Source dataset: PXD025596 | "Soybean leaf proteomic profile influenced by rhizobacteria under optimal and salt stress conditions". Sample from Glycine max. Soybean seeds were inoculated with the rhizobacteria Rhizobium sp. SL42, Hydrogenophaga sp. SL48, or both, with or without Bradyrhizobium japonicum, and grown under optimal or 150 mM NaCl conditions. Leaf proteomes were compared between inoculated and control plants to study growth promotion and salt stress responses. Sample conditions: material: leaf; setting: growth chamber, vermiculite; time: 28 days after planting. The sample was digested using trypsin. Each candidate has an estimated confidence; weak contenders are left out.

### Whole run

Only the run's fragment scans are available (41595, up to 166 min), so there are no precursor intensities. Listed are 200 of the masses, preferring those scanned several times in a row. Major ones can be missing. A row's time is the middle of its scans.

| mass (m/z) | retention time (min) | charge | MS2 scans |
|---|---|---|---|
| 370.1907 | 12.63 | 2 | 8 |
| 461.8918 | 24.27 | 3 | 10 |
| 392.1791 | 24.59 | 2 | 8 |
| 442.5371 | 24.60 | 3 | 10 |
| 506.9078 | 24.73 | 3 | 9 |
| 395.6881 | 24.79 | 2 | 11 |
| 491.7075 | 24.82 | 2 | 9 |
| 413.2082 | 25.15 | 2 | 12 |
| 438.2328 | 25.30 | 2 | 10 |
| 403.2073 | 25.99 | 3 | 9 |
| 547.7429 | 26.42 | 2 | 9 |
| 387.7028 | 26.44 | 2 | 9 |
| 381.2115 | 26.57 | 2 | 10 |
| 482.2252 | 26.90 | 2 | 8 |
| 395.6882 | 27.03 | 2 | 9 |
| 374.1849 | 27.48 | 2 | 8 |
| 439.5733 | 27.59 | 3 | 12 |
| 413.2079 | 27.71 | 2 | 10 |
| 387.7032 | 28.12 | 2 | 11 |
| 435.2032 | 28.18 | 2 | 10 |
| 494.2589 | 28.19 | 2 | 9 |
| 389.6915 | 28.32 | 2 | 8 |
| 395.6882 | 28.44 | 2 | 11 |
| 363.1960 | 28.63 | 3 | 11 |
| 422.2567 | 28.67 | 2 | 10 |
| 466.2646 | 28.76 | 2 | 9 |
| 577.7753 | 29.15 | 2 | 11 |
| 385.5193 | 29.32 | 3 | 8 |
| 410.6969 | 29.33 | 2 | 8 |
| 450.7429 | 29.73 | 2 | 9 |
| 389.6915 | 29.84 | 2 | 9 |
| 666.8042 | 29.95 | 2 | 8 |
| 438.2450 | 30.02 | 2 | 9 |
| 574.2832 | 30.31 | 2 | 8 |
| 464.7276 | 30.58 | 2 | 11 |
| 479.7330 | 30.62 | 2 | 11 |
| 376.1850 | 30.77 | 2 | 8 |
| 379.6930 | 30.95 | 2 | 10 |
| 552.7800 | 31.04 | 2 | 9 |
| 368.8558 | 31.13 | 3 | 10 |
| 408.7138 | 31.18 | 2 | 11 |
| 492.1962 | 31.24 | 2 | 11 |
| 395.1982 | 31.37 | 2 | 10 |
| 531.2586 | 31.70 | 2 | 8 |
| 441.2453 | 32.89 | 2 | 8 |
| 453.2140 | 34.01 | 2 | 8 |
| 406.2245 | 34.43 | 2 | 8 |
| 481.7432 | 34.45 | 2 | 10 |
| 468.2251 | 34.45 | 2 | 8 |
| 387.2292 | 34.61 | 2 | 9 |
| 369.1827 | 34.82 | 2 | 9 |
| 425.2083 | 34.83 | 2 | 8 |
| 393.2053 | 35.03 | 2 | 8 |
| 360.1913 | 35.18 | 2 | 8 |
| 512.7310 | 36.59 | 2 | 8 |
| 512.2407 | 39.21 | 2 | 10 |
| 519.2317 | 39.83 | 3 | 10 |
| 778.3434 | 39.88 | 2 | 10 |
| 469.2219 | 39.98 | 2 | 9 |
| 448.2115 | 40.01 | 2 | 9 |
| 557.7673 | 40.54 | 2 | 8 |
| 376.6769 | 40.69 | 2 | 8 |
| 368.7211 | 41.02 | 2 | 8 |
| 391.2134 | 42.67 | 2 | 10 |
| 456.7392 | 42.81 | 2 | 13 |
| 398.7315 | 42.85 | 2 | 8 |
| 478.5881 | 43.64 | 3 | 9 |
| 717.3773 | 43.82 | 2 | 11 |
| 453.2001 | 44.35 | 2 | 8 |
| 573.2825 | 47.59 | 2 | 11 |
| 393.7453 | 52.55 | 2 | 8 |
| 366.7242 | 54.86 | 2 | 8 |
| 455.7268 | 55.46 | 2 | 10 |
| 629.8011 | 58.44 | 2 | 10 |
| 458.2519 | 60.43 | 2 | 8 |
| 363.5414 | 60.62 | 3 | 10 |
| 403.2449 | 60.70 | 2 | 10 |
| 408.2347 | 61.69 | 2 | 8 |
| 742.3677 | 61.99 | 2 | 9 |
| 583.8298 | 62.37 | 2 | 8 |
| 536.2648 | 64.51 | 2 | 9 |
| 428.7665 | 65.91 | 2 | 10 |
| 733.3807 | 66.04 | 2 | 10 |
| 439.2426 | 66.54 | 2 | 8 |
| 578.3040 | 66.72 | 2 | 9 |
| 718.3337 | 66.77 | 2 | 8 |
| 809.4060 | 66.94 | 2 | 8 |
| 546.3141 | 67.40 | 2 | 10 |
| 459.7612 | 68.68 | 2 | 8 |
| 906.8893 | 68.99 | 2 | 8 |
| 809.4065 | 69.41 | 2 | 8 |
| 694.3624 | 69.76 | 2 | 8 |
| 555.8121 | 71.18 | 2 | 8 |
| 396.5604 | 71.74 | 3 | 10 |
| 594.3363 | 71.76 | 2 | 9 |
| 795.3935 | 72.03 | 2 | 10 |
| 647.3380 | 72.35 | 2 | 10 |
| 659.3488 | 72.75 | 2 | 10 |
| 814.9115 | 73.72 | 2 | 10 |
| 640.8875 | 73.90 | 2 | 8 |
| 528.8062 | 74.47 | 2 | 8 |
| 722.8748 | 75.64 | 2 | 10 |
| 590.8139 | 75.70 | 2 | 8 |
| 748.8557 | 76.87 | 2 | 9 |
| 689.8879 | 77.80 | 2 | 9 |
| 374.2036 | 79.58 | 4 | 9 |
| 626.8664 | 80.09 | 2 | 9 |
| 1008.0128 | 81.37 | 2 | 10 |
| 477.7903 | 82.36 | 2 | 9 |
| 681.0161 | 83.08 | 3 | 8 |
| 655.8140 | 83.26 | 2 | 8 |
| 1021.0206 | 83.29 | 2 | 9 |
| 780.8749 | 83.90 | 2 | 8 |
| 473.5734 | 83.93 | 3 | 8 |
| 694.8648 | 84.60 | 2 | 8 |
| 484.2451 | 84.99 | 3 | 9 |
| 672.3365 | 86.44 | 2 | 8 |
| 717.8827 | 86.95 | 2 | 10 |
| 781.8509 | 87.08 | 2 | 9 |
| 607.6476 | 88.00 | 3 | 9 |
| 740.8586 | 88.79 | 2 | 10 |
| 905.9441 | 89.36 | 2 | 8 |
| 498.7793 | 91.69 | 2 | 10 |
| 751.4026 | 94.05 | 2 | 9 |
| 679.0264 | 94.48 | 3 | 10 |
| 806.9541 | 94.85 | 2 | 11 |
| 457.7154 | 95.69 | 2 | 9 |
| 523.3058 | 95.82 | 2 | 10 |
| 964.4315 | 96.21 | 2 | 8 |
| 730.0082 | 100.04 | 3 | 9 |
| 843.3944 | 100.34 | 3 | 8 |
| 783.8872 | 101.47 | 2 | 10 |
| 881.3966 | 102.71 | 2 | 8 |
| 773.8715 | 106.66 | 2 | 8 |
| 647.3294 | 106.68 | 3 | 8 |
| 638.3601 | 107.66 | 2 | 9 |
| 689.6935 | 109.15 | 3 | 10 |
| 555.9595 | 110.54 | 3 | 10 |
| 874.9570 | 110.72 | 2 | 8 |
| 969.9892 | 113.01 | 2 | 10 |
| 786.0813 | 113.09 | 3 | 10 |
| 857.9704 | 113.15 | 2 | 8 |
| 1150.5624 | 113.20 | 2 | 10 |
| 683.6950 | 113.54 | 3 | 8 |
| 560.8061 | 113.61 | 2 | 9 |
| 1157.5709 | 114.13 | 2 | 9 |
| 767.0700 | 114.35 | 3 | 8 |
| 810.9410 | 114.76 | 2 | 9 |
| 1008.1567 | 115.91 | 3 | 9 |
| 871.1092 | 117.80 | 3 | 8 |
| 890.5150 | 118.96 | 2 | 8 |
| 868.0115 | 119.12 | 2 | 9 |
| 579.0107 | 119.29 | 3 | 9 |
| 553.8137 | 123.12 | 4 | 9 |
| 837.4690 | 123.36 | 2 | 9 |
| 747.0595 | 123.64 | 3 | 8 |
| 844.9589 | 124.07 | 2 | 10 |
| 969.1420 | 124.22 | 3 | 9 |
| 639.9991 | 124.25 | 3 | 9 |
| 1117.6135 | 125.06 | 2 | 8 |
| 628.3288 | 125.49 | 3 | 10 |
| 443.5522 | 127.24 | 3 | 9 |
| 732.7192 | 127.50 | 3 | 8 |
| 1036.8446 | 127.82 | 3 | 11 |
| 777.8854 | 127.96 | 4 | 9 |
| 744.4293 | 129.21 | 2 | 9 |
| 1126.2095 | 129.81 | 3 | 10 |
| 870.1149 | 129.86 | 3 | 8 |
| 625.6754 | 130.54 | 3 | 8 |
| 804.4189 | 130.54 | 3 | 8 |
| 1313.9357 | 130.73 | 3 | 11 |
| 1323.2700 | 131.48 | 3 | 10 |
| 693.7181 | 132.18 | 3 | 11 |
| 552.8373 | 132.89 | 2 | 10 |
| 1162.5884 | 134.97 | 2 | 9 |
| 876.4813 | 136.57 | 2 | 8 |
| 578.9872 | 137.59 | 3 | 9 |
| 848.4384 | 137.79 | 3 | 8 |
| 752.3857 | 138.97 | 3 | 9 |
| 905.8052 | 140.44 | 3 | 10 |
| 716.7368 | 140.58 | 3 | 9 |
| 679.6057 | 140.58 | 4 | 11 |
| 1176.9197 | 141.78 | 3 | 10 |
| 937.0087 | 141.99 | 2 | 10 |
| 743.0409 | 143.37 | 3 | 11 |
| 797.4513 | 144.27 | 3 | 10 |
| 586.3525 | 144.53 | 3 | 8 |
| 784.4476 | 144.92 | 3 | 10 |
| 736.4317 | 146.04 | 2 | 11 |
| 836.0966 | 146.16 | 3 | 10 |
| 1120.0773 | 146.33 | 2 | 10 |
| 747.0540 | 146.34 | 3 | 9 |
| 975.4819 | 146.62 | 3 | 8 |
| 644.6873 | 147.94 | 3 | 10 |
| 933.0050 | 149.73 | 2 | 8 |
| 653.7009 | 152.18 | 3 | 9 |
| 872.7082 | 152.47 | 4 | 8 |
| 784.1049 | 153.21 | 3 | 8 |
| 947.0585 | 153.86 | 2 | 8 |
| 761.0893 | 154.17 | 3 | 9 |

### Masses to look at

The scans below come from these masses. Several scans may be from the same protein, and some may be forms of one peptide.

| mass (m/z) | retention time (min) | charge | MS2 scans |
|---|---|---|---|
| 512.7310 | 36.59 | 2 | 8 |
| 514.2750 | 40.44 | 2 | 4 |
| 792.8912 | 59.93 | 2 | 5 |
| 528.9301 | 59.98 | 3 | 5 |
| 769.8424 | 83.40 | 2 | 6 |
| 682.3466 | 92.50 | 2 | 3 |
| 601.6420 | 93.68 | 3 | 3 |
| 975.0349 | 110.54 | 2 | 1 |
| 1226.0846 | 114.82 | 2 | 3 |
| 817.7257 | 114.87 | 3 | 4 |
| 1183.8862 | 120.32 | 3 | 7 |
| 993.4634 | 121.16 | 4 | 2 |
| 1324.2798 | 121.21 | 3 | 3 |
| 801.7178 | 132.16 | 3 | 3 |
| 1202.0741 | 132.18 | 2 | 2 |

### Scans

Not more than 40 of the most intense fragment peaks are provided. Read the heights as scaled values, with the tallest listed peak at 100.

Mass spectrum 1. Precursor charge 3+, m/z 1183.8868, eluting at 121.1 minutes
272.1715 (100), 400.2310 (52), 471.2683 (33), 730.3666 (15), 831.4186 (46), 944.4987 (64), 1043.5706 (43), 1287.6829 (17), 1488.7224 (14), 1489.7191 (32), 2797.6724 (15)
Peak identities: 272.1715 y2 +PR | 400.2310 y3 +Q | 471.2683 y4 +A | 730.3666 y6 +C[+57.0215]V | 831.4186 y7 +T | 944.4987 y8 +L | 1043.5706 y9 +V | 1488.7224 y13
Possible sequences: {"IVEGNVDQSDGSFLDDEQIDSGWVLTC[+57.0215]VAQPR": "fairly confident, 90%"}

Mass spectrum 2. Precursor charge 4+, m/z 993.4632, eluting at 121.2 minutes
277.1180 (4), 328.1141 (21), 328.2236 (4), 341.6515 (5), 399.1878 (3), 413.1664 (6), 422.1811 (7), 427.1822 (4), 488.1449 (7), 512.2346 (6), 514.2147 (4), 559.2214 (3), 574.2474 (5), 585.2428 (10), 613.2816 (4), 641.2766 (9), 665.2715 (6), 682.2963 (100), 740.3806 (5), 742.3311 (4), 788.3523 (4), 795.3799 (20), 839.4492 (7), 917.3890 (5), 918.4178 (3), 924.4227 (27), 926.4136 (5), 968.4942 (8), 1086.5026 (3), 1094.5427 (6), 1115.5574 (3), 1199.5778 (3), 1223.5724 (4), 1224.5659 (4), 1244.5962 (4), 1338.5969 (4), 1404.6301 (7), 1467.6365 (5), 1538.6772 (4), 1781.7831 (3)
Peak identities: 422.1811 y3 +SC[+57.0215]R | 585.2428 y4 +Y | 682.2963 y5 +P | 341.6515 y5++ | 795.3799 y6 +L | 924.4227 y7 +E | 1223.5724 y10 +EGI | 1338.5969 y11 +D | 1467.6365 y12 +E | 1538.6772 y13 +A | 1781.7831 y15 +DK | 328.2236 b3 +LIT | 740.3806 b7 | 839.4492 b8 +V | 968.4942 b9 +E | 1115.5574 b10 +F | 1244.5962 b11 +E | 1404.6301 b12 +C[+57.0215] | 665.2715 y5-NH3 | 277.1180 int. EF | 328.1141 int. PDD | 413.1664 int. PEGE | 427.1822 int. PDDV | 488.1449 int. C[+57.0215]PDD | 512.2346 int. PEGEV | 574.2474 int. PDDVF | 641.2766 int. PEGEVE | 1224.5659 y10 13C
Possible sequences: {"LITPEGEVEFEC[+57.0215]PDDVFIVDKAEDEGIELPYSC[+57.0215]R": "confident, 99%"}

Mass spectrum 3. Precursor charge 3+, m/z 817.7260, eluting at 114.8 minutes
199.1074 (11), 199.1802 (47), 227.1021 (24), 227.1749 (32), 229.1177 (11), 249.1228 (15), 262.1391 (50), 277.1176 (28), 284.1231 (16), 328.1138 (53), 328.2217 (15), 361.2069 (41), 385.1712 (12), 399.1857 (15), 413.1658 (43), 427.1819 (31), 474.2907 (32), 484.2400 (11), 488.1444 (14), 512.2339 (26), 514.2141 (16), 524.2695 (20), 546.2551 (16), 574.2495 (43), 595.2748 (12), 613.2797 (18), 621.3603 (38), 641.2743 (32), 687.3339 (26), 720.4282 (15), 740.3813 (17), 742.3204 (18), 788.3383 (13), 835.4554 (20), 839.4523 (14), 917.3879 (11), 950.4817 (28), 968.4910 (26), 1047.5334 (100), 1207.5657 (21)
Against scan 2, the neutral mass is about 1519.67 Da lighter. The peaks in common include that scan's b3, b7, b8 and b9.
Peak identities: 262.1391 y2 +DK | 361.2069 y3 +V | 474.2907 y4 +I | 621.3603 y5 +F | 720.4282 y6 +V | 835.4554 y7 +D | 950.4817 y8 +D | 1047.5334 y9 +P | 524.2695 y9++ | 1207.5657 y10 +C[+57.0215] | 227.1749 b2 +LI | 328.2217 b3 +T | 740.3813 b7 | 839.4523 b8 +V | 968.4910 b9 +E | 595.2748 y10-H2O++ | 199.1802 a2 | 199.1074 int. TP | 227.1021 int. PE | 229.1177 int. EV | 249.1228 int. EF-CO | 277.1176 int. EF | 284.1231 int. PEG | 328.1138 int. PDD | 385.1712 int. TPEG | 413.1658 int. PEGE | 427.1819 int. PDDV | 488.1444 int. C[+57.0215]PDD | 512.2339 int. PEGEV | 574.2495 int. PDDVF | 641.2743 int. PEGEVE | 687.3339 int. PDDVFI
Possible sequences: {"LITPEGEVEFEC[+57.0215]PDDVFIVDK": "confident, 99%"}

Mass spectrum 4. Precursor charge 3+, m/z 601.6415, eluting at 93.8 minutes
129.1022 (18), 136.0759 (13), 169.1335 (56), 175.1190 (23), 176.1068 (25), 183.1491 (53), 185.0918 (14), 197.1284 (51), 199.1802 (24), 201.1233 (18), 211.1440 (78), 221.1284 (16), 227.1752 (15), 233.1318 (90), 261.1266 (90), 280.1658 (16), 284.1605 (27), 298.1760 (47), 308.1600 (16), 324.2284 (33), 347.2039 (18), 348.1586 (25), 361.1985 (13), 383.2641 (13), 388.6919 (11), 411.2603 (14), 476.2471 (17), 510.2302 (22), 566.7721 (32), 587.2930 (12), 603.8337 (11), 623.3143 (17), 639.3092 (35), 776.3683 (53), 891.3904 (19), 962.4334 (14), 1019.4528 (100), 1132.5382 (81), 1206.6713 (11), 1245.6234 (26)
Peak identities: 175.1190 y1 +R | 347.2039 y3 +TA | 476.2471 y4 +E | 639.3092 y5 +Y | 776.3683 y6 +H | 388.6919 y6++ | 891.3904 y7 +D | 962.4334 y8 +A | 1019.4528 y9 +G | 510.2302 y9++ | 1132.5382 y10 +L | 566.7721 y10++ | 1245.6234 y11 +I | 623.3143 y11++ | 261.1266 b2 +M[+15.9949]L | 348.1586 b3 +S | 197.1284 b2-CH4SO | 284.1605 b3-CH4SO | 233.1318 a2 | 183.1491 int. PL-CO | 185.0918 int. SP | 199.1802 int. LI-CO | 201.1233 int. LS | 211.1440 int. PL | 227.1752 int. LI | 280.1658 int. LSP-H2O | 298.1760 int. LSP | 324.2284 int. PLI | 411.2603 int. LSPL | 136.0759 imm. Y
Possible sequences: {"M[+15.9949]LSPLILGADHYETAR": "confident, 99%"}

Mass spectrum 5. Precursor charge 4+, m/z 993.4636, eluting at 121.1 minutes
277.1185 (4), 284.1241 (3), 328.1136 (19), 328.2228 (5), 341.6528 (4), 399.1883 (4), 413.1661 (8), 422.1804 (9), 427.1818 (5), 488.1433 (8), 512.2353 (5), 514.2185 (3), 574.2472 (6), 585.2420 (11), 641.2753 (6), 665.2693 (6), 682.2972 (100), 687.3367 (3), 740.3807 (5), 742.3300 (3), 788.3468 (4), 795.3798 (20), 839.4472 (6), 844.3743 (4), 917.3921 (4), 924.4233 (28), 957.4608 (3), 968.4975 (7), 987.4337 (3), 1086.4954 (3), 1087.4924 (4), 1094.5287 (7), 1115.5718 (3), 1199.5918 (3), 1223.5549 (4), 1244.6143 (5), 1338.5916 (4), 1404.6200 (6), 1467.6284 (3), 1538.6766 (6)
Same precursor as scan 2 and at about the same time. Shared peaks include scan 2's y5, y5++, y6, y7, y10, y11, y12 and y13.
Peak identities: 422.1804 y3 +SC[+57.0215]R | 585.2420 y4 +Y | 682.2972 y5 +P | 341.6528 y5++ | 795.3798 y6 +L | 924.4233 y7 +E | 1094.5287 y9 +GI | 1223.5549 y10 +E | 1338.5916 y11 +D | 1467.6284 y12 +E | 1538.6766 y13 +A | 328.2228 b3 +LIT | 740.3807 b7 | 839.4472 b8 +V | 968.4975 b9 +E | 1115.5718 b10 +F | 1244.6143 b11 +E | 1404.6200 b12 +C[+57.0215] | 284.1241 y4-H2O++ | 665.2693 y5-NH3 | 277.1185 int. EF | 328.1136 int. PDD | 413.1661 int. PEGE | 427.1818 int. PDDV | 488.1433 int. C[+57.0215]PDD | 512.2353 int. PEGEV | 574.2472 int. PDDVF | 641.2753 int. PEGEVE | 687.3367 int. PDDVFI
Possible sequences: {"LITPEGEVEFEC[+57.0215]PDDVFIVDKAEDEGIELPYSC[+57.0215]R": "confident, 99%"}

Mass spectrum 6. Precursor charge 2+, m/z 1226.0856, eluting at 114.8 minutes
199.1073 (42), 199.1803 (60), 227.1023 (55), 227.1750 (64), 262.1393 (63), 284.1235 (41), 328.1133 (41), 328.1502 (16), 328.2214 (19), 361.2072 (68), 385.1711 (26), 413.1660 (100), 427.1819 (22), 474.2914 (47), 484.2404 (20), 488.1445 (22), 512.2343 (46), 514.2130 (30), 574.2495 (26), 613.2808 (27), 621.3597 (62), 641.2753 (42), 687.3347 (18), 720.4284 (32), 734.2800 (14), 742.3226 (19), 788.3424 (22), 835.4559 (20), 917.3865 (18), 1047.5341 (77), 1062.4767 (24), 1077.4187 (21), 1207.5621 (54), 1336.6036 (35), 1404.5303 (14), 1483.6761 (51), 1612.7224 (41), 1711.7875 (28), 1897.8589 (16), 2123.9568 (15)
The same neutral mass as scan 3, at another charge and at about the same time. The peaks in common include scan 3's y2, y3, y4, y5, y6, y7, y9 and y10.
Peak identities: 262.1393 y2 +DK | 361.2072 y3 +V | 474.2914 y4 +I | 621.3597 y5 +F | 720.4284 y6 +V | 835.4559 y7 +D | 1047.5341 y9 +PD | 1207.5621 y10 +C[+57.0215] | 1336.6036 y11 +E | 1483.6761 y12 +F | 1612.7224 y13 +E | 1711.7875 y14 +V | 1897.8589 y16 +GE | 2123.9568 y18 +PE | 1062.4767 y18++ | 227.1750 b2 +LI | 328.2214 b3 +T | 199.1803 a2 | 199.1073 int. TP | 227.1023 int. PE | 284.1235 int. PEG | 328.1133 int. PDD | 328.1502 int. TPE | 385.1711 int. TPEG | 413.1660 int. PEGE | 427.1819 int. PDDV | 488.1445 int. C[+57.0215]PDD | 512.2343 int. PEGEV | 574.2495 int. PDDVF | 641.2753 int. PEGEVE | 687.3347 int. PDDVFI
Possible sequences: {"LITPEGEVEFEC[+57.0215]PDDVFIVDK": "confident, 99%"}

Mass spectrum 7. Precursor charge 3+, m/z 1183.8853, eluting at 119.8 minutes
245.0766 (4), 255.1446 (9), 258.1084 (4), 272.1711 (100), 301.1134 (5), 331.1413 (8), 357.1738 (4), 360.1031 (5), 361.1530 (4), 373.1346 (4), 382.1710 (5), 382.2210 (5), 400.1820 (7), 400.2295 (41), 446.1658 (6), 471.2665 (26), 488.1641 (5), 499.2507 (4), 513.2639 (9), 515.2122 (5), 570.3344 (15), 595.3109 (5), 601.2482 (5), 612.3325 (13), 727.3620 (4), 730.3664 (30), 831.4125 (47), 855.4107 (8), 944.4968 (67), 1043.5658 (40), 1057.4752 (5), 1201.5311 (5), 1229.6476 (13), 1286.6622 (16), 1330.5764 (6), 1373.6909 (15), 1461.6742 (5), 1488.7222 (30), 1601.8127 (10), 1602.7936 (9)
The same precursor as scan 1. Recurring here: that scan's y2, y3, y4, y6, y7, y8, y9 and y13.
Peak identities: 272.1711 y2 +PR | 400.2295 y3 +Q | 471.2665 y4 +A | 570.3344 y5 +V | 730.3664 y6 +C[+57.0215] | 831.4125 y7 +T | 944.4968 y8 +L | 1043.5658 y9 +V | 1229.6476 y10 +W | 1286.6622 y11 +G | 1373.6909 y12 +S | 1488.7222 y13 +D | 1601.8127 y14 +I | 513.2639 b5 | 612.3325 b6 +V | 727.3620 b7 +D | 855.4107 b8 +Q | 1057.4752 b10 +SD | 1201.5311 b12 +GS | 1461.6742 b14 +FL | 255.1446 y2-NH3 | 382.2210 y3-H2O | 357.1738 y6-NH3++ | 595.3109 b6-NH3 | 1330.5764 b13-H2O | 245.0766 int. DE | 258.1084 int. EQ | 301.1134 int. EGN | 331.1413 int. SGW | 360.1031 int. DDE | 361.1530 int. TC[+57.0215]V | 373.1346 int. DEQ | 400.1820 int. VEGN | 446.1658 int. DSGW | 488.1641 int. DDEQ
Possible sequences: {"IVEGNVDQSDGSFLDDEQIDSGWVLTC[+57.0215]VAQPR": "confident, 99%"}

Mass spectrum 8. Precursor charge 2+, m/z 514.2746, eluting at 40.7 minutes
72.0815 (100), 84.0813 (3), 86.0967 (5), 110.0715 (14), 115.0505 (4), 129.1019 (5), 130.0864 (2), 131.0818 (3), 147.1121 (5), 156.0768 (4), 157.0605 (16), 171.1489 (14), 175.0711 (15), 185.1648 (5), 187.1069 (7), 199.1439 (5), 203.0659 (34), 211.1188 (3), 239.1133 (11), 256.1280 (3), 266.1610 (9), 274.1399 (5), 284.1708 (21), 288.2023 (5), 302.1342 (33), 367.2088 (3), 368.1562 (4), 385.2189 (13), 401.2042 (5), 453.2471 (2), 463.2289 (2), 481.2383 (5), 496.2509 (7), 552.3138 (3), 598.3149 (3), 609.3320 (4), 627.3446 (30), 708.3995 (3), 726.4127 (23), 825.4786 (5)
Peak identities: 147.1121 y1 +K | 284.1708 y2 +H | 385.2189 y3 +T | 627.3446 y5 +IE | 726.4127 y6 +V | 825.4786 y7 +V | 203.0659 b2 +SD | 302.1342 b3 +V | 401.2042 b4 +V | 129.1019 y1-H2O | 130.0864 y1-NH3 | 266.1610 y2-H2O | 367.2088 y3-H2O | 496.2509 y4-H2O | 609.3320 y5-H2O | 708.3995 y6-H2O | 175.0711 a2 | 274.1399 a3 | 171.1489 int. VV-CO | 199.1439 int. VV | 211.1188 int. TH-CO | 239.1133 int. TH | 368.1562 int. ETH | 481.2383 int. IETH | 72.0815 imm. V | 84.0813 imm. K-NH3 | 86.0967 imm. L/I | 110.0715 imm. H
Possible sequences: {"SDVVIETHK": "confident, 99%"}

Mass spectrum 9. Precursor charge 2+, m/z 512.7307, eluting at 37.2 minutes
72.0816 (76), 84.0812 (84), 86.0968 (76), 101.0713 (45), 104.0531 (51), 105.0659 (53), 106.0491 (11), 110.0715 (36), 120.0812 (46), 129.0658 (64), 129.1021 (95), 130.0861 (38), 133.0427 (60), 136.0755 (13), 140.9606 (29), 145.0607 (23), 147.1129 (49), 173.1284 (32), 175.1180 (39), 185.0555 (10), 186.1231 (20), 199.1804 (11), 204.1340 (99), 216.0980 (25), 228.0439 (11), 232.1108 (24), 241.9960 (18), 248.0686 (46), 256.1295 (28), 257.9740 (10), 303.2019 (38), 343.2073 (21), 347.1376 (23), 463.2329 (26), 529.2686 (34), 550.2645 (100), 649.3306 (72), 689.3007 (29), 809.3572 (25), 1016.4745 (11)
Peak identities: 147.1129 y1 +K | 204.1340 y2 +G | 303.2019 y3 +V | 463.2329 y4 +C[+57.0215] | 550.2645 y5 +S | 649.3306 y6 +V | 809.3572 y7 +C[+57.0215] | 129.0658 b2 +AG | 216.0980 b3 +S | 129.1021 y1-H2O | 130.0861 y1-NH3 | 186.1231 y2-H2O | 101.0713 a2 | 145.0607 int. GS | 248.0686 int. SC[+57.0215] | 347.1376 int. SC[+57.0215]V | 72.0816 imm. V | 84.0812 imm. K-NH3 | 133.0427 imm. C(cam)
Possible sequences: {"AGSC[+57.0215]VSC[+57.0215]VGK": "confident, 99%"}

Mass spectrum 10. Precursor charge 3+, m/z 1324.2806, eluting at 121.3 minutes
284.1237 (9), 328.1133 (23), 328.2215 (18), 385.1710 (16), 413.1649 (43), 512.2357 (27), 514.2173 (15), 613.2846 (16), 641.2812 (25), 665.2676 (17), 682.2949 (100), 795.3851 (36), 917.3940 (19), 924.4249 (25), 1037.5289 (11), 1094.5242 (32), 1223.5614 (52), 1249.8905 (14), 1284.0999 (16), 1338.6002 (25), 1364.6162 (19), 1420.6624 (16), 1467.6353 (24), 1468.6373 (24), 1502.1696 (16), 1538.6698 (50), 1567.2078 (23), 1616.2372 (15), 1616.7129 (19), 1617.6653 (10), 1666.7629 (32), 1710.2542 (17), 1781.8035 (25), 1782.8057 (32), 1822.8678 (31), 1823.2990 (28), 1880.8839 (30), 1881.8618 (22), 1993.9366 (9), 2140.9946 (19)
Same neutral mass as scan 2, at another charge and at about the same time. The peaks in common include scan 2's y5, y6, y7, y10, y11, y12, y13 and y15.
Peak identities: 682.2949 y5 | 795.3851 y6 +L | 924.4249 y7 +E | 1037.5289 y8 +I | 1094.5242 y9 +G | 1223.5614 y10 +E | 1338.6002 y11 +D | 1467.6353 y12 +E | 1538.6698 y13 +A | 1666.7629 y14 +K | 1781.8035 y15 +D | 1880.8839 y16 +V | 1993.9366 y17 +I | 2140.9946 y18 +F | 1284.0999 y22++ | 1502.1696 y25++ +FEC[+57.0215] | 1616.2372 y27++ +VE | 328.2215 b3 +LIT | 1616.7129 b14 | 284.1237 y4-H2O++ | 665.2676 y5-NH3 | 328.1133 int. PDD | 385.1710 int. TPEG | 413.1649 int. PEGE | 512.2357 int. PEGEV | 1468.6373 y12 13C | 1782.8057 y15 13C
Possible sequences: {"LITPEGEVEFEC[+57.0215]PDDVFIVDKAEDEGIELPYSC[+57.0215]R": "confident, 99%"}

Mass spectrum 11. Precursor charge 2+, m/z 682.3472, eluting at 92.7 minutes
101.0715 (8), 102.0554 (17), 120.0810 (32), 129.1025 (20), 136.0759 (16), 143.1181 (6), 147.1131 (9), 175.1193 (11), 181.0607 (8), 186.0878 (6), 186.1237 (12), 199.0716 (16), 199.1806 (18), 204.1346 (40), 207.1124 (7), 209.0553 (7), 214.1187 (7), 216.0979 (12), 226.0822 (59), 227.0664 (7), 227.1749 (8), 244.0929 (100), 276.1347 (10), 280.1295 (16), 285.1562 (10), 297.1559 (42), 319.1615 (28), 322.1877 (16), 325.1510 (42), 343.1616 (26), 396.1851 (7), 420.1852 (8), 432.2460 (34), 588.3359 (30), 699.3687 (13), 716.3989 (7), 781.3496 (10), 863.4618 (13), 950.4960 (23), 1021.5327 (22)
Peak identities: 147.1131 y1 +K | 204.1346 y2 +G | 319.1615 y3 +D | 432.2460 y4 +L | 588.3359 y6 +GV | 716.3989 y7 +Q | 863.4618 y8 +F | 950.4960 y9 +S | 1021.5327 y10 +A | 244.0929 b2 +EN | 343.1616 b3 +V | 129.1025 y1-H2O | 186.1237 y2-H2O | 699.3687 y7-NH3 | 226.0822 b2-H2O | 227.0664 b2-NH3 | 325.1510 b3-H2O | 396.1851 b4-H2O | 102.0554 a1 | 216.0979 a2 | 186.0878 int. QG | 214.1187 int. NV | 276.1347 int. FQ | 285.1562 int. NVA | 420.1852 int. SFQG | 101.0715 imm. Q | 120.0810 imm. F
Possible sequences: {"ENVASFQGVLDGK": "confident, 99%"}

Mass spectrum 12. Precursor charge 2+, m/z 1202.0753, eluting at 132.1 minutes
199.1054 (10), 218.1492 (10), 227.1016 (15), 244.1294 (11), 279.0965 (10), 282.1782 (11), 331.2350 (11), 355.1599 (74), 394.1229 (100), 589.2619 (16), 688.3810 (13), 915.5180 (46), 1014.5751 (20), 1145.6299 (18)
Peak identities: 218.1492 y2 +AK | 331.2350 y3 +I | 688.3810 y6 +EEV | 915.5180 y9 +GGI | 1014.5751 y10 +V | 1145.6299 y11 +M | 279.0965 b2 +YD | 394.1229 b3 +D | 199.1054 int. PE-CO | 227.1016 int. PE | 355.1599 int. PEQ | 589.2619 int. PEQSF
Possible sequences: {"YDDLPEQSFYMVGGIEEVIAK": "fairly confident, 90%"}

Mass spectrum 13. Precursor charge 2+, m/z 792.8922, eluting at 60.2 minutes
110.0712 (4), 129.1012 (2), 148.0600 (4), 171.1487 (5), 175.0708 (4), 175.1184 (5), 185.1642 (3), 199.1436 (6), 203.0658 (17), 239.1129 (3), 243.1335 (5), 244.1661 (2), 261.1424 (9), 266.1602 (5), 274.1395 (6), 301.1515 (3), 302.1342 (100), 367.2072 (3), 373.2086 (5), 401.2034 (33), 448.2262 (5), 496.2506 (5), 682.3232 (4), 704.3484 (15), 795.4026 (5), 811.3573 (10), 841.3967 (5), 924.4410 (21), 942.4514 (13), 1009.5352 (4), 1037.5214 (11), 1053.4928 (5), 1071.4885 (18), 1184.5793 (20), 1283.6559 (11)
Compared with scan 8, this peptide measures about 557.24 Da heavier. The peaks in common include scan 8's b2, b3 and b4. Shifted by that mass: scan 8's y1 to 704.3484 (y6 here), y2 to 841.3967 (y7 here), y3 to 942.4514 (y8 here), y5 to 1184.5793 (y10 here), y6 to 1283.6559 (y11 here).
Peak identities: 148.0600 y1 +E | 261.1424 y2 +I | 704.3484 y6 | 841.3967 y7 +H | 942.4514 y8 +T | 1071.4885 y9 +E | 1184.5793 y10 +I | 1283.6559 y11 +V | 203.0658 b2 +SD | 302.1342 b3 +V | 401.2034 b4 +V | 1009.5352 b9 | 243.1335 y2-H2O | 924.4410 y8-H2O | 1053.4928 y9-H2O | 175.0708 a2 | 274.1395 a3 | 373.2086 a4 | 171.1487 int. VV-CO | 199.1436 int. VV | 239.1129 int. TH | 266.1602 int. HK | 367.2072 int. THK | 496.2506 int. ETHK | 110.0712 imm. H
Possible sequences: {"SDVVIETHKEGEIE": "confident, 99%"}

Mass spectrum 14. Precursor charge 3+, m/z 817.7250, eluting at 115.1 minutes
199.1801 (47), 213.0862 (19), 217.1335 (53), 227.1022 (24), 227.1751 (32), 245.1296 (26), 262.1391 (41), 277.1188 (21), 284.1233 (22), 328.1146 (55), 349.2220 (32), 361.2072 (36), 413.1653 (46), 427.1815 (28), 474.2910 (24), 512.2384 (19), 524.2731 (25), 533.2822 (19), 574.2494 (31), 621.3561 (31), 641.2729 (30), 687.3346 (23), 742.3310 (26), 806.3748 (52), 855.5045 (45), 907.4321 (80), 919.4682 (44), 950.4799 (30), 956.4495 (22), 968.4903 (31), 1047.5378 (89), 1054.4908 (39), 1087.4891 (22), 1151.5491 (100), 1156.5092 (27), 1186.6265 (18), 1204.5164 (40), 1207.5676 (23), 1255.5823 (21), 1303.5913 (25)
Same precursor as scan 3 and at about the same time. Shared peaks include scan 3's y2, y3, y4, y5, y8, y9, y9++ and y10.
Peak identities: 262.1391 y2 +DK | 361.2072 y3 +V | 474.2910 y4 +I | 621.3561 y5 +F | 950.4799 y8 +DDV | 1047.5378 y9 +P | 524.2731 y9++ | 1207.5676 y10 +C[+57.0215] | 742.3310 y19+++ | 227.1751 b2 +LI | 968.4903 b9 | 199.1801 a2 | 284.1233 int. PEG | 328.1146 int. PDD | 413.1653 int. PEGE | 427.1815 int. PDDV | 574.2494 int. PDDVF | 641.2729 int. PEGEVE | 687.3346 int. PDDVFI
Possible sequences: {"LITPEGEVEFEC[+57.0215]PDDVFIVDK": "fairly confident, 90%"}

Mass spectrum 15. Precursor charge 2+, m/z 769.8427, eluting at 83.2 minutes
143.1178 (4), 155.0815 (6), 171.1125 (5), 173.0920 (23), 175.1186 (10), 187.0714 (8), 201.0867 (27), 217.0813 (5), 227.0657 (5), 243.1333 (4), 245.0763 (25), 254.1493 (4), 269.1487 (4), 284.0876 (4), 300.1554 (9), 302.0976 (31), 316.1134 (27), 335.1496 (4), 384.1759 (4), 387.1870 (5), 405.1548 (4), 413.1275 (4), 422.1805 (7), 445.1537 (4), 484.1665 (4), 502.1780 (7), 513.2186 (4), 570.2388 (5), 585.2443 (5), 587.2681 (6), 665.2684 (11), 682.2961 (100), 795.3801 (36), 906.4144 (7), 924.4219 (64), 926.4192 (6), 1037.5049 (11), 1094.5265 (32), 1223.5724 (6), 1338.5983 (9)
Compared with scan 10, the neutral mass is about 2432.15 Da lighter. The peaks in common include that scan's y5, y6, y7, y9, y10 and y11.
Peak identities: 175.1186 y1 +R | 335.1496 y2 +C[+57.0215] | 422.1805 y3 +S | 585.2443 y4 +Y | 682.2961 y5 +P | 795.3801 y6 +L | 924.4219 y7 +E | 1037.5049 y8 +I | 1094.5265 y9 +G | 1223.5724 y10 +E | 1338.5983 y11 +D | 201.0867 b2 +AE | 316.1134 b3 +D | 445.1537 b4 +E | 502.1780 b5 +G | 405.1548 y3-NH3 | 665.2684 y5-NH3 | 906.4144 y7-H2O | 484.1665 b5-H2O | 173.0920 a2 | 143.1178 int. GI-CO | 171.1125 int. GI | 187.0714 int. EG | 217.0813 int. ED-CO | 227.0657 int. ED-H2O | 243.1333 int. IE | 245.0763 int. ED | 284.0876 int. DEG-H2O | 300.1554 int. EGI | 302.0976 int. DEG
Possible sequences: {"AEDEGIELPYSC[+57.0215]R": "confident, 99%"}

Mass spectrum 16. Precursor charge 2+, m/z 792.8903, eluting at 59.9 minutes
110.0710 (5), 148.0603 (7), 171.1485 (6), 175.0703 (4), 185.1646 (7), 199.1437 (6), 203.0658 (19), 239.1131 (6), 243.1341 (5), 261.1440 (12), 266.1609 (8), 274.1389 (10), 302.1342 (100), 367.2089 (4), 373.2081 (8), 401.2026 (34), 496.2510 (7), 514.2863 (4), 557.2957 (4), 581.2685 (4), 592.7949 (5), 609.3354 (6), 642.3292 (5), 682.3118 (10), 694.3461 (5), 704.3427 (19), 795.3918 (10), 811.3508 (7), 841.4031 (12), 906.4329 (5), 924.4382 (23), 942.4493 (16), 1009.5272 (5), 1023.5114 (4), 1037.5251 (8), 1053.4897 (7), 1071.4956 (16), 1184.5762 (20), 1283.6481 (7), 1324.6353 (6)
Same precursor as scan 13 and at about the same time. Recurring here: that scan's y1, y2, y6, y7, y8, y9, y10 and y11.
Peak identities: 148.0603 y1 +E | 261.1440 y2 +I | 704.3427 y6 | 841.4031 y7 +H | 942.4493 y8 +T | 1071.4956 y9 +E | 1184.5762 y10 +I | 592.7949 y10++ | 1283.6481 y11 +V | 642.3292 y11++ | 203.0658 b2 +SD | 302.1342 b3 +V | 401.2026 b4 +V | 514.2863 b5 +I | 1009.5272 b9 | 1324.6353 b12 +EGE | 243.1341 y2-H2O | 924.4382 y8-H2O | 1053.4897 y9-H2O | 175.0703 a2 | 274.1389 a3 | 373.2081 a4 | 171.1485 int. VV-CO | 199.1437 int. VV | 239.1131 int. TH | 266.1609 int. HK | 367.2089 int. THK | 496.2510 int. ETHK | 110.0710 imm. H
Possible sequences: {"SDVVIETHKEGEIE": "confident, 99%"}

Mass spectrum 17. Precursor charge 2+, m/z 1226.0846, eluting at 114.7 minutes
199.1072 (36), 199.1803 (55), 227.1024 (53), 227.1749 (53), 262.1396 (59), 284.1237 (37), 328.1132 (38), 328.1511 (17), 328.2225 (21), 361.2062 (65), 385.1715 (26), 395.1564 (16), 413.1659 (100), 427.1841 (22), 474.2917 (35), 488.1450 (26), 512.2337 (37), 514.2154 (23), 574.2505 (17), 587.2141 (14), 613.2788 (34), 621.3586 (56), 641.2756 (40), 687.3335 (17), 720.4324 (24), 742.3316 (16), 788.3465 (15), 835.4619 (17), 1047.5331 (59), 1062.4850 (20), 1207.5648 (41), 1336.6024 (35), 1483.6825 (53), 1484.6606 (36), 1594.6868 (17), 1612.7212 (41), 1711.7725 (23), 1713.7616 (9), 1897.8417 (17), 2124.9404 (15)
Same neutral mass as scan 14, at another charge and at about the same time. The peaks in common include that scan's b2, y2, y3, y4, y5, y9 and y10.
Peak identities: 262.1396 y2 +DK | 361.2062 y3 +V | 474.2917 y4 +I | 621.3586 y5 +F | 720.4324 y6 +V | 835.4619 y7 +D | 1047.5331 y9 +PD | 1207.5648 y10 +C[+57.0215] | 1336.6024 y11 +E | 1483.6825 y12 +F | 742.3316 y12++ | 1612.7212 y13 +E | 1711.7725 y14 +V | 1897.8417 y16 +GE | 1062.4850 y18++ +PE | 227.1749 b2 +LI | 328.2225 b3 +T | 1594.6868 y13-H2O | 1713.7616 b15-H2O | 199.1803 a2 | 199.1072 int. TP | 227.1024 int. PE | 284.1237 int. PEG | 328.1132 int. PDD | 328.1511 int. TPE | 385.1715 int. TPEG | 413.1659 int. PEGE | 427.1841 int. PDDV | 488.1450 int. C[+57.0215]PDD | 512.2337 int. PEGEV | 574.2505 int. PDDVF | 641.2756 int. PEGEVE | 687.3335 int. PDDVFI
Possible sequences: {"LITPEGEVEFEC[+57.0215]PDDVFIVDK": "confident, 99%"}

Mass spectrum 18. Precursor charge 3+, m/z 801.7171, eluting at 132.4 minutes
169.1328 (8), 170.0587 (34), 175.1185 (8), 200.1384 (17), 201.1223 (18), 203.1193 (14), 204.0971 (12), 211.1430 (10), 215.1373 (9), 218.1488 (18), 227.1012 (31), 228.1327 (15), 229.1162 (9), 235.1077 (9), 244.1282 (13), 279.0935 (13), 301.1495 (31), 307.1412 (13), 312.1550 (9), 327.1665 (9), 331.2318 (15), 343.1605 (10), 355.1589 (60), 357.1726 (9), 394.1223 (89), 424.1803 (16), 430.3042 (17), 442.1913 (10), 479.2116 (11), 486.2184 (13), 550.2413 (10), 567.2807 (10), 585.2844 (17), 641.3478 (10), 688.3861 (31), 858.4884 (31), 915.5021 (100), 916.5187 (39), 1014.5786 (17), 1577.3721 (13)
Same neutral mass as scan 12, at another charge and at about the same time. The peaks in common include scan 12's b2, b3, y2, y3, y6, y9 and y10.
Peak identities: 218.1488 y2 +AK | 331.2318 y3 +I | 430.3042 y4 +V | 688.3861 y6 +EE | 858.4884 y8 +GI | 915.5021 y9 +G | 1014.5786 y10 +V | 279.0935 b2 +YD | 394.1223 b3 +D | 200.1384 y2-H2O | 201.1223 y2-NH3 | 211.1430 int. LP | 227.1012 int. PE | 228.1327 int. GGI | 229.1162 int. DL | 235.1077 int. SF | 355.1589 int. PEQ | 357.1726 int. GGIE | 442.1913 int. PEQS
Possible sequences: {"YDDLPEQSFYMVGGIEEVIAK": "fairly confident, 90%"}

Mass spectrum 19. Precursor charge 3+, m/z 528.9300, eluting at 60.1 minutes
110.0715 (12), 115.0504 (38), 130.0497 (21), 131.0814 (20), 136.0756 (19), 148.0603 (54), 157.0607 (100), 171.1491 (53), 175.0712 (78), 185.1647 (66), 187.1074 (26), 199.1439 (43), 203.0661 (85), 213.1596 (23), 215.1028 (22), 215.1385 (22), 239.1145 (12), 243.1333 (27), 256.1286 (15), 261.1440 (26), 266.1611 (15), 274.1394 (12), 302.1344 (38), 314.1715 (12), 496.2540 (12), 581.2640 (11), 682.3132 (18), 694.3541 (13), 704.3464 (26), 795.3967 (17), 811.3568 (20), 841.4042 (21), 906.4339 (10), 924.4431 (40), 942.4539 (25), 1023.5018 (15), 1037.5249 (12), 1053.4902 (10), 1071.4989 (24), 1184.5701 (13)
The same neutral mass as scan 13, at another charge and at about the same time. The peaks in common include scan 13's b3, y1, y2, y6, y7, y8, y9 and y10.
Peak identities: 148.0603 y1 +E | 261.1440 y2 +I | 704.3464 y6 | 841.4042 y7 +H | 942.4539 y8 +T | 1071.4989 y9 +E | 1184.5701 y10 +I | 203.0661 b2 +SD | 302.1344 b3 +V | 130.0497 y1-H2O | 243.1333 y2-H2O | 924.4431 y8-H2O | 1053.4902 y9-H2O | 175.0712 a2 | 274.1394 a3 | 171.1491 int. VV-CO | 185.1647 int. VI-CO | 187.1074 int. DV-CO | 199.1439 int. VV | 213.1596 int. VI | 215.1028 int. DV | 239.1145 int. TH | 266.1611 int. HK | 314.1715 int. DVV | 496.2540 int. ETHK | 110.0715 imm. H
Possible sequences: {"SDVVIETHKEGEIE": "confident, 99%"}

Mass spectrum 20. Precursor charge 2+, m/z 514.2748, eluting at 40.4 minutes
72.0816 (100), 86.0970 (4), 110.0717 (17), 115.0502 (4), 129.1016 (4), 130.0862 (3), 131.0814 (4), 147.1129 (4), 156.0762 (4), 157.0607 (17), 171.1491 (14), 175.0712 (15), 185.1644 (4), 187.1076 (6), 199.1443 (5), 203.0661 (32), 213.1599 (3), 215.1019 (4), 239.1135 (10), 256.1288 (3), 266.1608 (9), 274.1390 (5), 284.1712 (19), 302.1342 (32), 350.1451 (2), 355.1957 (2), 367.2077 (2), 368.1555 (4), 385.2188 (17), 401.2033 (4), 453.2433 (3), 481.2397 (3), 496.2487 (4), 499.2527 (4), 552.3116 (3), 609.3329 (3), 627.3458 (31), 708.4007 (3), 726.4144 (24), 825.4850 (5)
The same precursor as scan 8 and at about the same time. Shared peaks include that scan's b3, b4, y1, y2, y3, y5, y6 and y7.
Peak identities: 147.1129 y1 +K | 284.1712 y2 +H | 385.2188 y3 +T | 627.3458 y5 +IE | 726.4144 y6 +V | 825.4850 y7 +V | 203.0661 b2 +SD | 302.1342 b3 +V | 401.2033 b4 +V | 129.1016 y1-H2O | 130.0862 y1-NH3 | 266.1608 y2-H2O | 367.2077 y3-H2O | 496.2487 y4-H2O | 609.3329 y5-H2O | 708.4007 y6-H2O | 355.1957 y6-NH3++ | 175.0712 a2 | 274.1390 a3 | 171.1491 int. VV-CO | 185.1644 int. VI-CO | 187.1076 int. DV-CO | 199.1443 int. VV | 213.1599 int. VI | 215.1019 int. DV | 239.1135 int. TH | 350.1451 int. ETH-H2O | 368.1555 int. ETH | 481.2397 int. IETH | 72.0816 imm. V | 86.0970 imm. L/I | 110.0717 imm. H
Possible sequences: {"SDVVIETHK": "confident, 99%"}

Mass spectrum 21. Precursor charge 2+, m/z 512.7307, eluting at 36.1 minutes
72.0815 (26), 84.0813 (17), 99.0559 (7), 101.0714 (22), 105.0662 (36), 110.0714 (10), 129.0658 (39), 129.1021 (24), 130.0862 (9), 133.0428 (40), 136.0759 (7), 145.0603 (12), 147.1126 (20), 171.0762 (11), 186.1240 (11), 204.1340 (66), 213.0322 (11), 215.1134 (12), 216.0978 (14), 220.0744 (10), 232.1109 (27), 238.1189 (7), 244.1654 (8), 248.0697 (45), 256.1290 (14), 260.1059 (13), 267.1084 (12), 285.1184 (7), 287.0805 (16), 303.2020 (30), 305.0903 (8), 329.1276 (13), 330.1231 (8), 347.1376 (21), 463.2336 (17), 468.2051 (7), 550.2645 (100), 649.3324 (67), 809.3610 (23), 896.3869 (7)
Same precursor as scan 9. The peaks in common include that scan's b3, y1, y2, y3, y4, y5, y6 and y7.
Peak identities: 147.1126 y1 +K | 204.1340 y2 +G | 303.2020 y3 +V | 463.2336 y4 +C[+57.0215] | 550.2645 y5 +S | 649.3324 y6 +V | 809.3610 y7 +C[+57.0215] | 896.3869 y8 +S | 129.0658 b2 +AG | 216.0978 b3 +S | 129.1021 y1-H2O | 130.0862 y1-NH3 | 186.1240 y2-H2O | 468.2051 y9-H2O++ | 101.0714 a2 | 145.0603 int. GS | 220.0744 int. SC[+57.0215]-CO | 232.1109 int. C[+57.0215]V-CO | 248.0697 int. SC[+57.0215] | 260.1059 int. C[+57.0215]V | 287.0805 int. GSC[+57.0215]-H2O | 305.0903 int. GSC[+57.0215] | 329.1276 int. SC[+57.0215]V-H2O | 347.1376 int. SC[+57.0215]V | 72.0815 imm. V | 84.0813 imm. K-NH3 | 133.0428 imm. C(cam)
Possible sequences: {"AGSC[+57.0215]VSC[+57.0215]VGK": "confident, 99%"}

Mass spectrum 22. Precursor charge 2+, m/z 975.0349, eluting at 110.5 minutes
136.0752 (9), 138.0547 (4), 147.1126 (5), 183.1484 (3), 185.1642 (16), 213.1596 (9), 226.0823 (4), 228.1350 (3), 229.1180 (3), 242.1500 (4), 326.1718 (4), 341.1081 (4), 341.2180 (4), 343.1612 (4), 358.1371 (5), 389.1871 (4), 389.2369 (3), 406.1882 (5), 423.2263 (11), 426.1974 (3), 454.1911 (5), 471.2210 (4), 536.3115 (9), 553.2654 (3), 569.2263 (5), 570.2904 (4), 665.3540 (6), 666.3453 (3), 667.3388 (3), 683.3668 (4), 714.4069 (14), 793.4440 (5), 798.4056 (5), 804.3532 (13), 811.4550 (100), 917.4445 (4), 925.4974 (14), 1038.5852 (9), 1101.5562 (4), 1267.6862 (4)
Peak identities: 147.1126 y1 +K | 389.2369 y3 +LE | 714.4069 y6 +PVE | 811.4550 y7 +P | 925.4974 y8 +N | 1038.5852 y9 +L | 213.1596 b2 +VL | 341.2180 b3 +Q | 570.2904 b5 +ND | 683.3668 b6 +I | 798.4056 b7 +D | 793.4440 y7-H2O | 553.2654 b5-NH3 | 665.3540 b6-H2O | 666.3453 b6-NH3 | 185.1642 a2 | 228.1350 int. LN | 229.1180 int. DI | 242.1500 int. LQ | 326.1718 int. PVE | 343.1612 int. NDI | 358.1371 int. QND | 423.2263 int. PPVE | 471.2210 int. LQND | 536.3115 int. PPVEL
Possible sequences: {"VLQNDIDLLNPPVELEK": "confident, 99%"}

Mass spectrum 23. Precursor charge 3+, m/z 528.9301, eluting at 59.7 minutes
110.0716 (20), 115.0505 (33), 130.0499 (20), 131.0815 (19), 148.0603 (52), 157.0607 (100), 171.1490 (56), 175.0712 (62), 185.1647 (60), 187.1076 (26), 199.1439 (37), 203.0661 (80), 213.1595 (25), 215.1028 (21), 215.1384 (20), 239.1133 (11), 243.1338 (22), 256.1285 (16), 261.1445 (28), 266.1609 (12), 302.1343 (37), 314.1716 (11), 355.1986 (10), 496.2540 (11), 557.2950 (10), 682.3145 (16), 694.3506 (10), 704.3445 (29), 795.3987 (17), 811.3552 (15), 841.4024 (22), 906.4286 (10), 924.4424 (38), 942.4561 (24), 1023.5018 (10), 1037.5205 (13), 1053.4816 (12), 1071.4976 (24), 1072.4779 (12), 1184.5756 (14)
The same precursor as scan 19 and at about the same time. Recurring here: scan 19's b3, y1, y2, y6, y7, y8, y9 and y10.
Peak identities: 148.0603 y1 +E | 261.1445 y2 +I | 704.3445 y6 | 841.4024 y7 +H | 942.4561 y8 +T | 1071.4976 y9 +E | 1184.5756 y10 +I | 203.0661 b2 +SD | 302.1343 b3 +V | 130.0499 y1-H2O | 243.1338 y2-H2O | 924.4424 y8-H2O | 1053.4816 y9-H2O | 175.0712 a2 | 171.1490 int. VV-CO | 185.1647 int. VI-CO | 187.1076 int. DV-CO | 199.1439 int. VV | 213.1595 int. VI | 215.1028 int. DV | 239.1133 int. TH | 266.1609 int. HK | 314.1716 int. DVV | 496.2540 int. ETHK | 110.0716 imm. H
Possible sequences: {"SDVVIETHKEGEIE": "confident, 99%"}

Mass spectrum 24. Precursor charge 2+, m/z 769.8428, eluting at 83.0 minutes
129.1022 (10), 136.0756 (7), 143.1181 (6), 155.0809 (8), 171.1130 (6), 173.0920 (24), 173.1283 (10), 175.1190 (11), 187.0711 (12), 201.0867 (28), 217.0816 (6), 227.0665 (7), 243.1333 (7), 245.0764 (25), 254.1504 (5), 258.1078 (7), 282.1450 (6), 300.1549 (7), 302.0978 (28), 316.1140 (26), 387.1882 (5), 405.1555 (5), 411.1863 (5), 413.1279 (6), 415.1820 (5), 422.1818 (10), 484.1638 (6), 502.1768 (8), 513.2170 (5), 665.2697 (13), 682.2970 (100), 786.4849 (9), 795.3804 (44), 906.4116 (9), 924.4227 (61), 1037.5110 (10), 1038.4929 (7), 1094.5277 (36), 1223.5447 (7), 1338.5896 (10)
Same precursor as scan 15 and at about the same time. Shared peaks include that scan's y1, y3, y5, y6, y7, y8, y9 and y11.
Peak identities: 175.1190 y1 +R | 422.1818 y3 +SC[+57.0215] | 682.2970 y5 +PY | 795.3804 y6 +L | 924.4227 y7 +E | 1037.5110 y8 +I | 1094.5277 y9 +G | 1338.5896 y11 +DE | 201.0867 b2 +AE | 316.1140 b3 +D | 502.1768 b5 +EG | 405.1555 y3-NH3 | 665.2697 y5-NH3 | 906.4116 y7-H2O | 484.1638 b5-H2O | 173.0920 a2 | 143.1181 int. GI-CO | 171.1130 int. GI | 187.0711 int. EG | 217.0816 int. ED-CO | 227.0665 int. ED-H2O | 243.1333 int. IE | 245.0764 int. ED | 282.1450 int. EGI-H2O | 300.1549 int. EGI | 302.0978 int. DEG | 415.1820 int. DEGI | 136.0756 imm. Y
Possible sequences: {"AEDEGIELPYSC[+57.0215]R": "confident, 99%"}

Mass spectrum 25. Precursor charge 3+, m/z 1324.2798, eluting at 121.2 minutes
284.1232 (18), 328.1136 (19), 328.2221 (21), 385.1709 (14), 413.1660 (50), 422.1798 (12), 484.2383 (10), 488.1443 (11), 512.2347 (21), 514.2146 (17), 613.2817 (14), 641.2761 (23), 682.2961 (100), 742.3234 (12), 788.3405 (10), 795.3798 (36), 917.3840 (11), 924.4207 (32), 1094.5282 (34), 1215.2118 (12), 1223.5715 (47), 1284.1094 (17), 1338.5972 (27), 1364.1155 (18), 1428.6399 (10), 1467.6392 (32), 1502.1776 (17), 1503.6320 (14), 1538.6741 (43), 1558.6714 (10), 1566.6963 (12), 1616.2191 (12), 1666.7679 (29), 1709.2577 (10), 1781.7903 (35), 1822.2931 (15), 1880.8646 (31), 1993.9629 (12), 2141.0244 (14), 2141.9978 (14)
The same precursor as scan 10 and at about the same time. The peaks in common include that scan's y14, y15, y16, y17, y18, y22++, y25++ and y27++.
Peak identities: 422.1798 y3 +SC[+57.0215]R | 682.2961 y5 +PY | 795.3798 y6 +L | 924.4207 y7 +E | 1094.5282 y9 +GI | 1223.5715 y10 +E | 1338.5972 y11 +D | 1467.6392 y12 +E | 1538.6741 y13 +A | 1666.7679 y14 +K | 1781.7903 y15 +D | 1880.8646 y16 +V | 1993.9629 y17 +I | 2141.0244 y18 +F | 1284.1094 y22++ | 1364.1155 y23++ +C[+57.0215] | 1428.6399 y24++ +E | 1502.1776 y25++ +F | 1566.6963 y26++ +E | 1616.2191 y27++ +V | 1709.2577 y29++ +GE | 1822.2931 y31++ +PE | 1215.2118 y31+++ | 328.2221 b3 +LIT | 284.1232 y4-H2O++ | 328.1136 int. PDD | 385.1709 int. TPEG | 413.1660 int. PEGE | 488.1443 int. C[+57.0215]PDD | 512.2347 int. PEGEV | 641.2761 int. PEGEVE
Possible sequences: {"LITPEGEVEFEC[+57.0215]PDDVFIVDKAEDEGIELPYSC[+57.0215]R": "confident, 99%"}

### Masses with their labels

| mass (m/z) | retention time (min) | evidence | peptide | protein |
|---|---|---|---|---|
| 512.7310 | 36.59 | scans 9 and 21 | AGSC[+57.0215]VSC[+57.0215]VGK | Ferredoxin (I1K498) |
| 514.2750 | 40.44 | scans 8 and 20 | SDVVIETHK | Ferredoxin (I1K498) |
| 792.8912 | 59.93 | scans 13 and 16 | SDVVIETHKEGEIE | Ferredoxin (I1K498) |
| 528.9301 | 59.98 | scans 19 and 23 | SDVVIETHKEGEIE | Ferredoxin (I1K498) |
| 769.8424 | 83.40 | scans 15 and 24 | AEDEGIELPYSC[+57.0215]R | Ferredoxin (I1K498) |
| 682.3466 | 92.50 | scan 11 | ENVASFQGVLDGK | ATP synthase subunit beta (A0A0R4J4C8) |
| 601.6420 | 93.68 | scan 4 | M[+15.9949]LSPLILGADHYETAR | ATP synthase subunit beta (A0A0R4J4C8) |
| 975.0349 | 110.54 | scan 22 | VLQNDIDLLNPPVELEK | a variant or close relative of 40S ribosomal protein S27 (C6SWV6) |
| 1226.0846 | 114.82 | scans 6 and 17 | LITPEGEVEFEC[+57.0215]PDDVFIVDK | Ferredoxin (I1K498) |
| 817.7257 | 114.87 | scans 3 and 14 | LITPEGEVEFEC[+57.0215]PDDVFIVDK | Ferredoxin (I1K498) |
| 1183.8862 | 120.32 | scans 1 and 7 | IVEGNVDQSDGSFLDDEQIDSGWVLTC[+57.0215]VAQPR | Ferredoxin (I1K498) |
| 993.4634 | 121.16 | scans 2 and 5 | LITPEGEVEFEC[+57.0215]PDDVFIVDKAEDEGIELPYSC[+57.0215]R | Ferredoxin (I1K498) |
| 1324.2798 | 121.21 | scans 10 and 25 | LITPEGEVEFEC[+57.0215]PDDVFIVDKAEDEGIELPYSC[+57.0215]R | Ferredoxin (I1K498) |
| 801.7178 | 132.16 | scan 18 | YDDLPEQSFYMVGGIEEVIAK | ATP synthase subunit beta (A0A0R4J4C8) |
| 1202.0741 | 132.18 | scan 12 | YDDLPEQSFYMVGGIEEVIAK | ATP synthase subunit beta (A0A0R4J4C8) |

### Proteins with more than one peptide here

- Scans 1, 2, 3, 5, 6, 7, 8, 9, 10, 13, 14, 15, 16, 17, 19, 20, 21, 23, 24 and 25: 7 peptides of Ferredoxin (LOC100813636, I1K498). These scans cover residues 58-147 of its 147 residues.
- Scans 4, 11, 12 and 18: 3 peptides of ATP synthase subunit beta (LOC100797948, A0A0R4J4C8). These scans cover residues 436-451 and 515-548 of its 559 residues.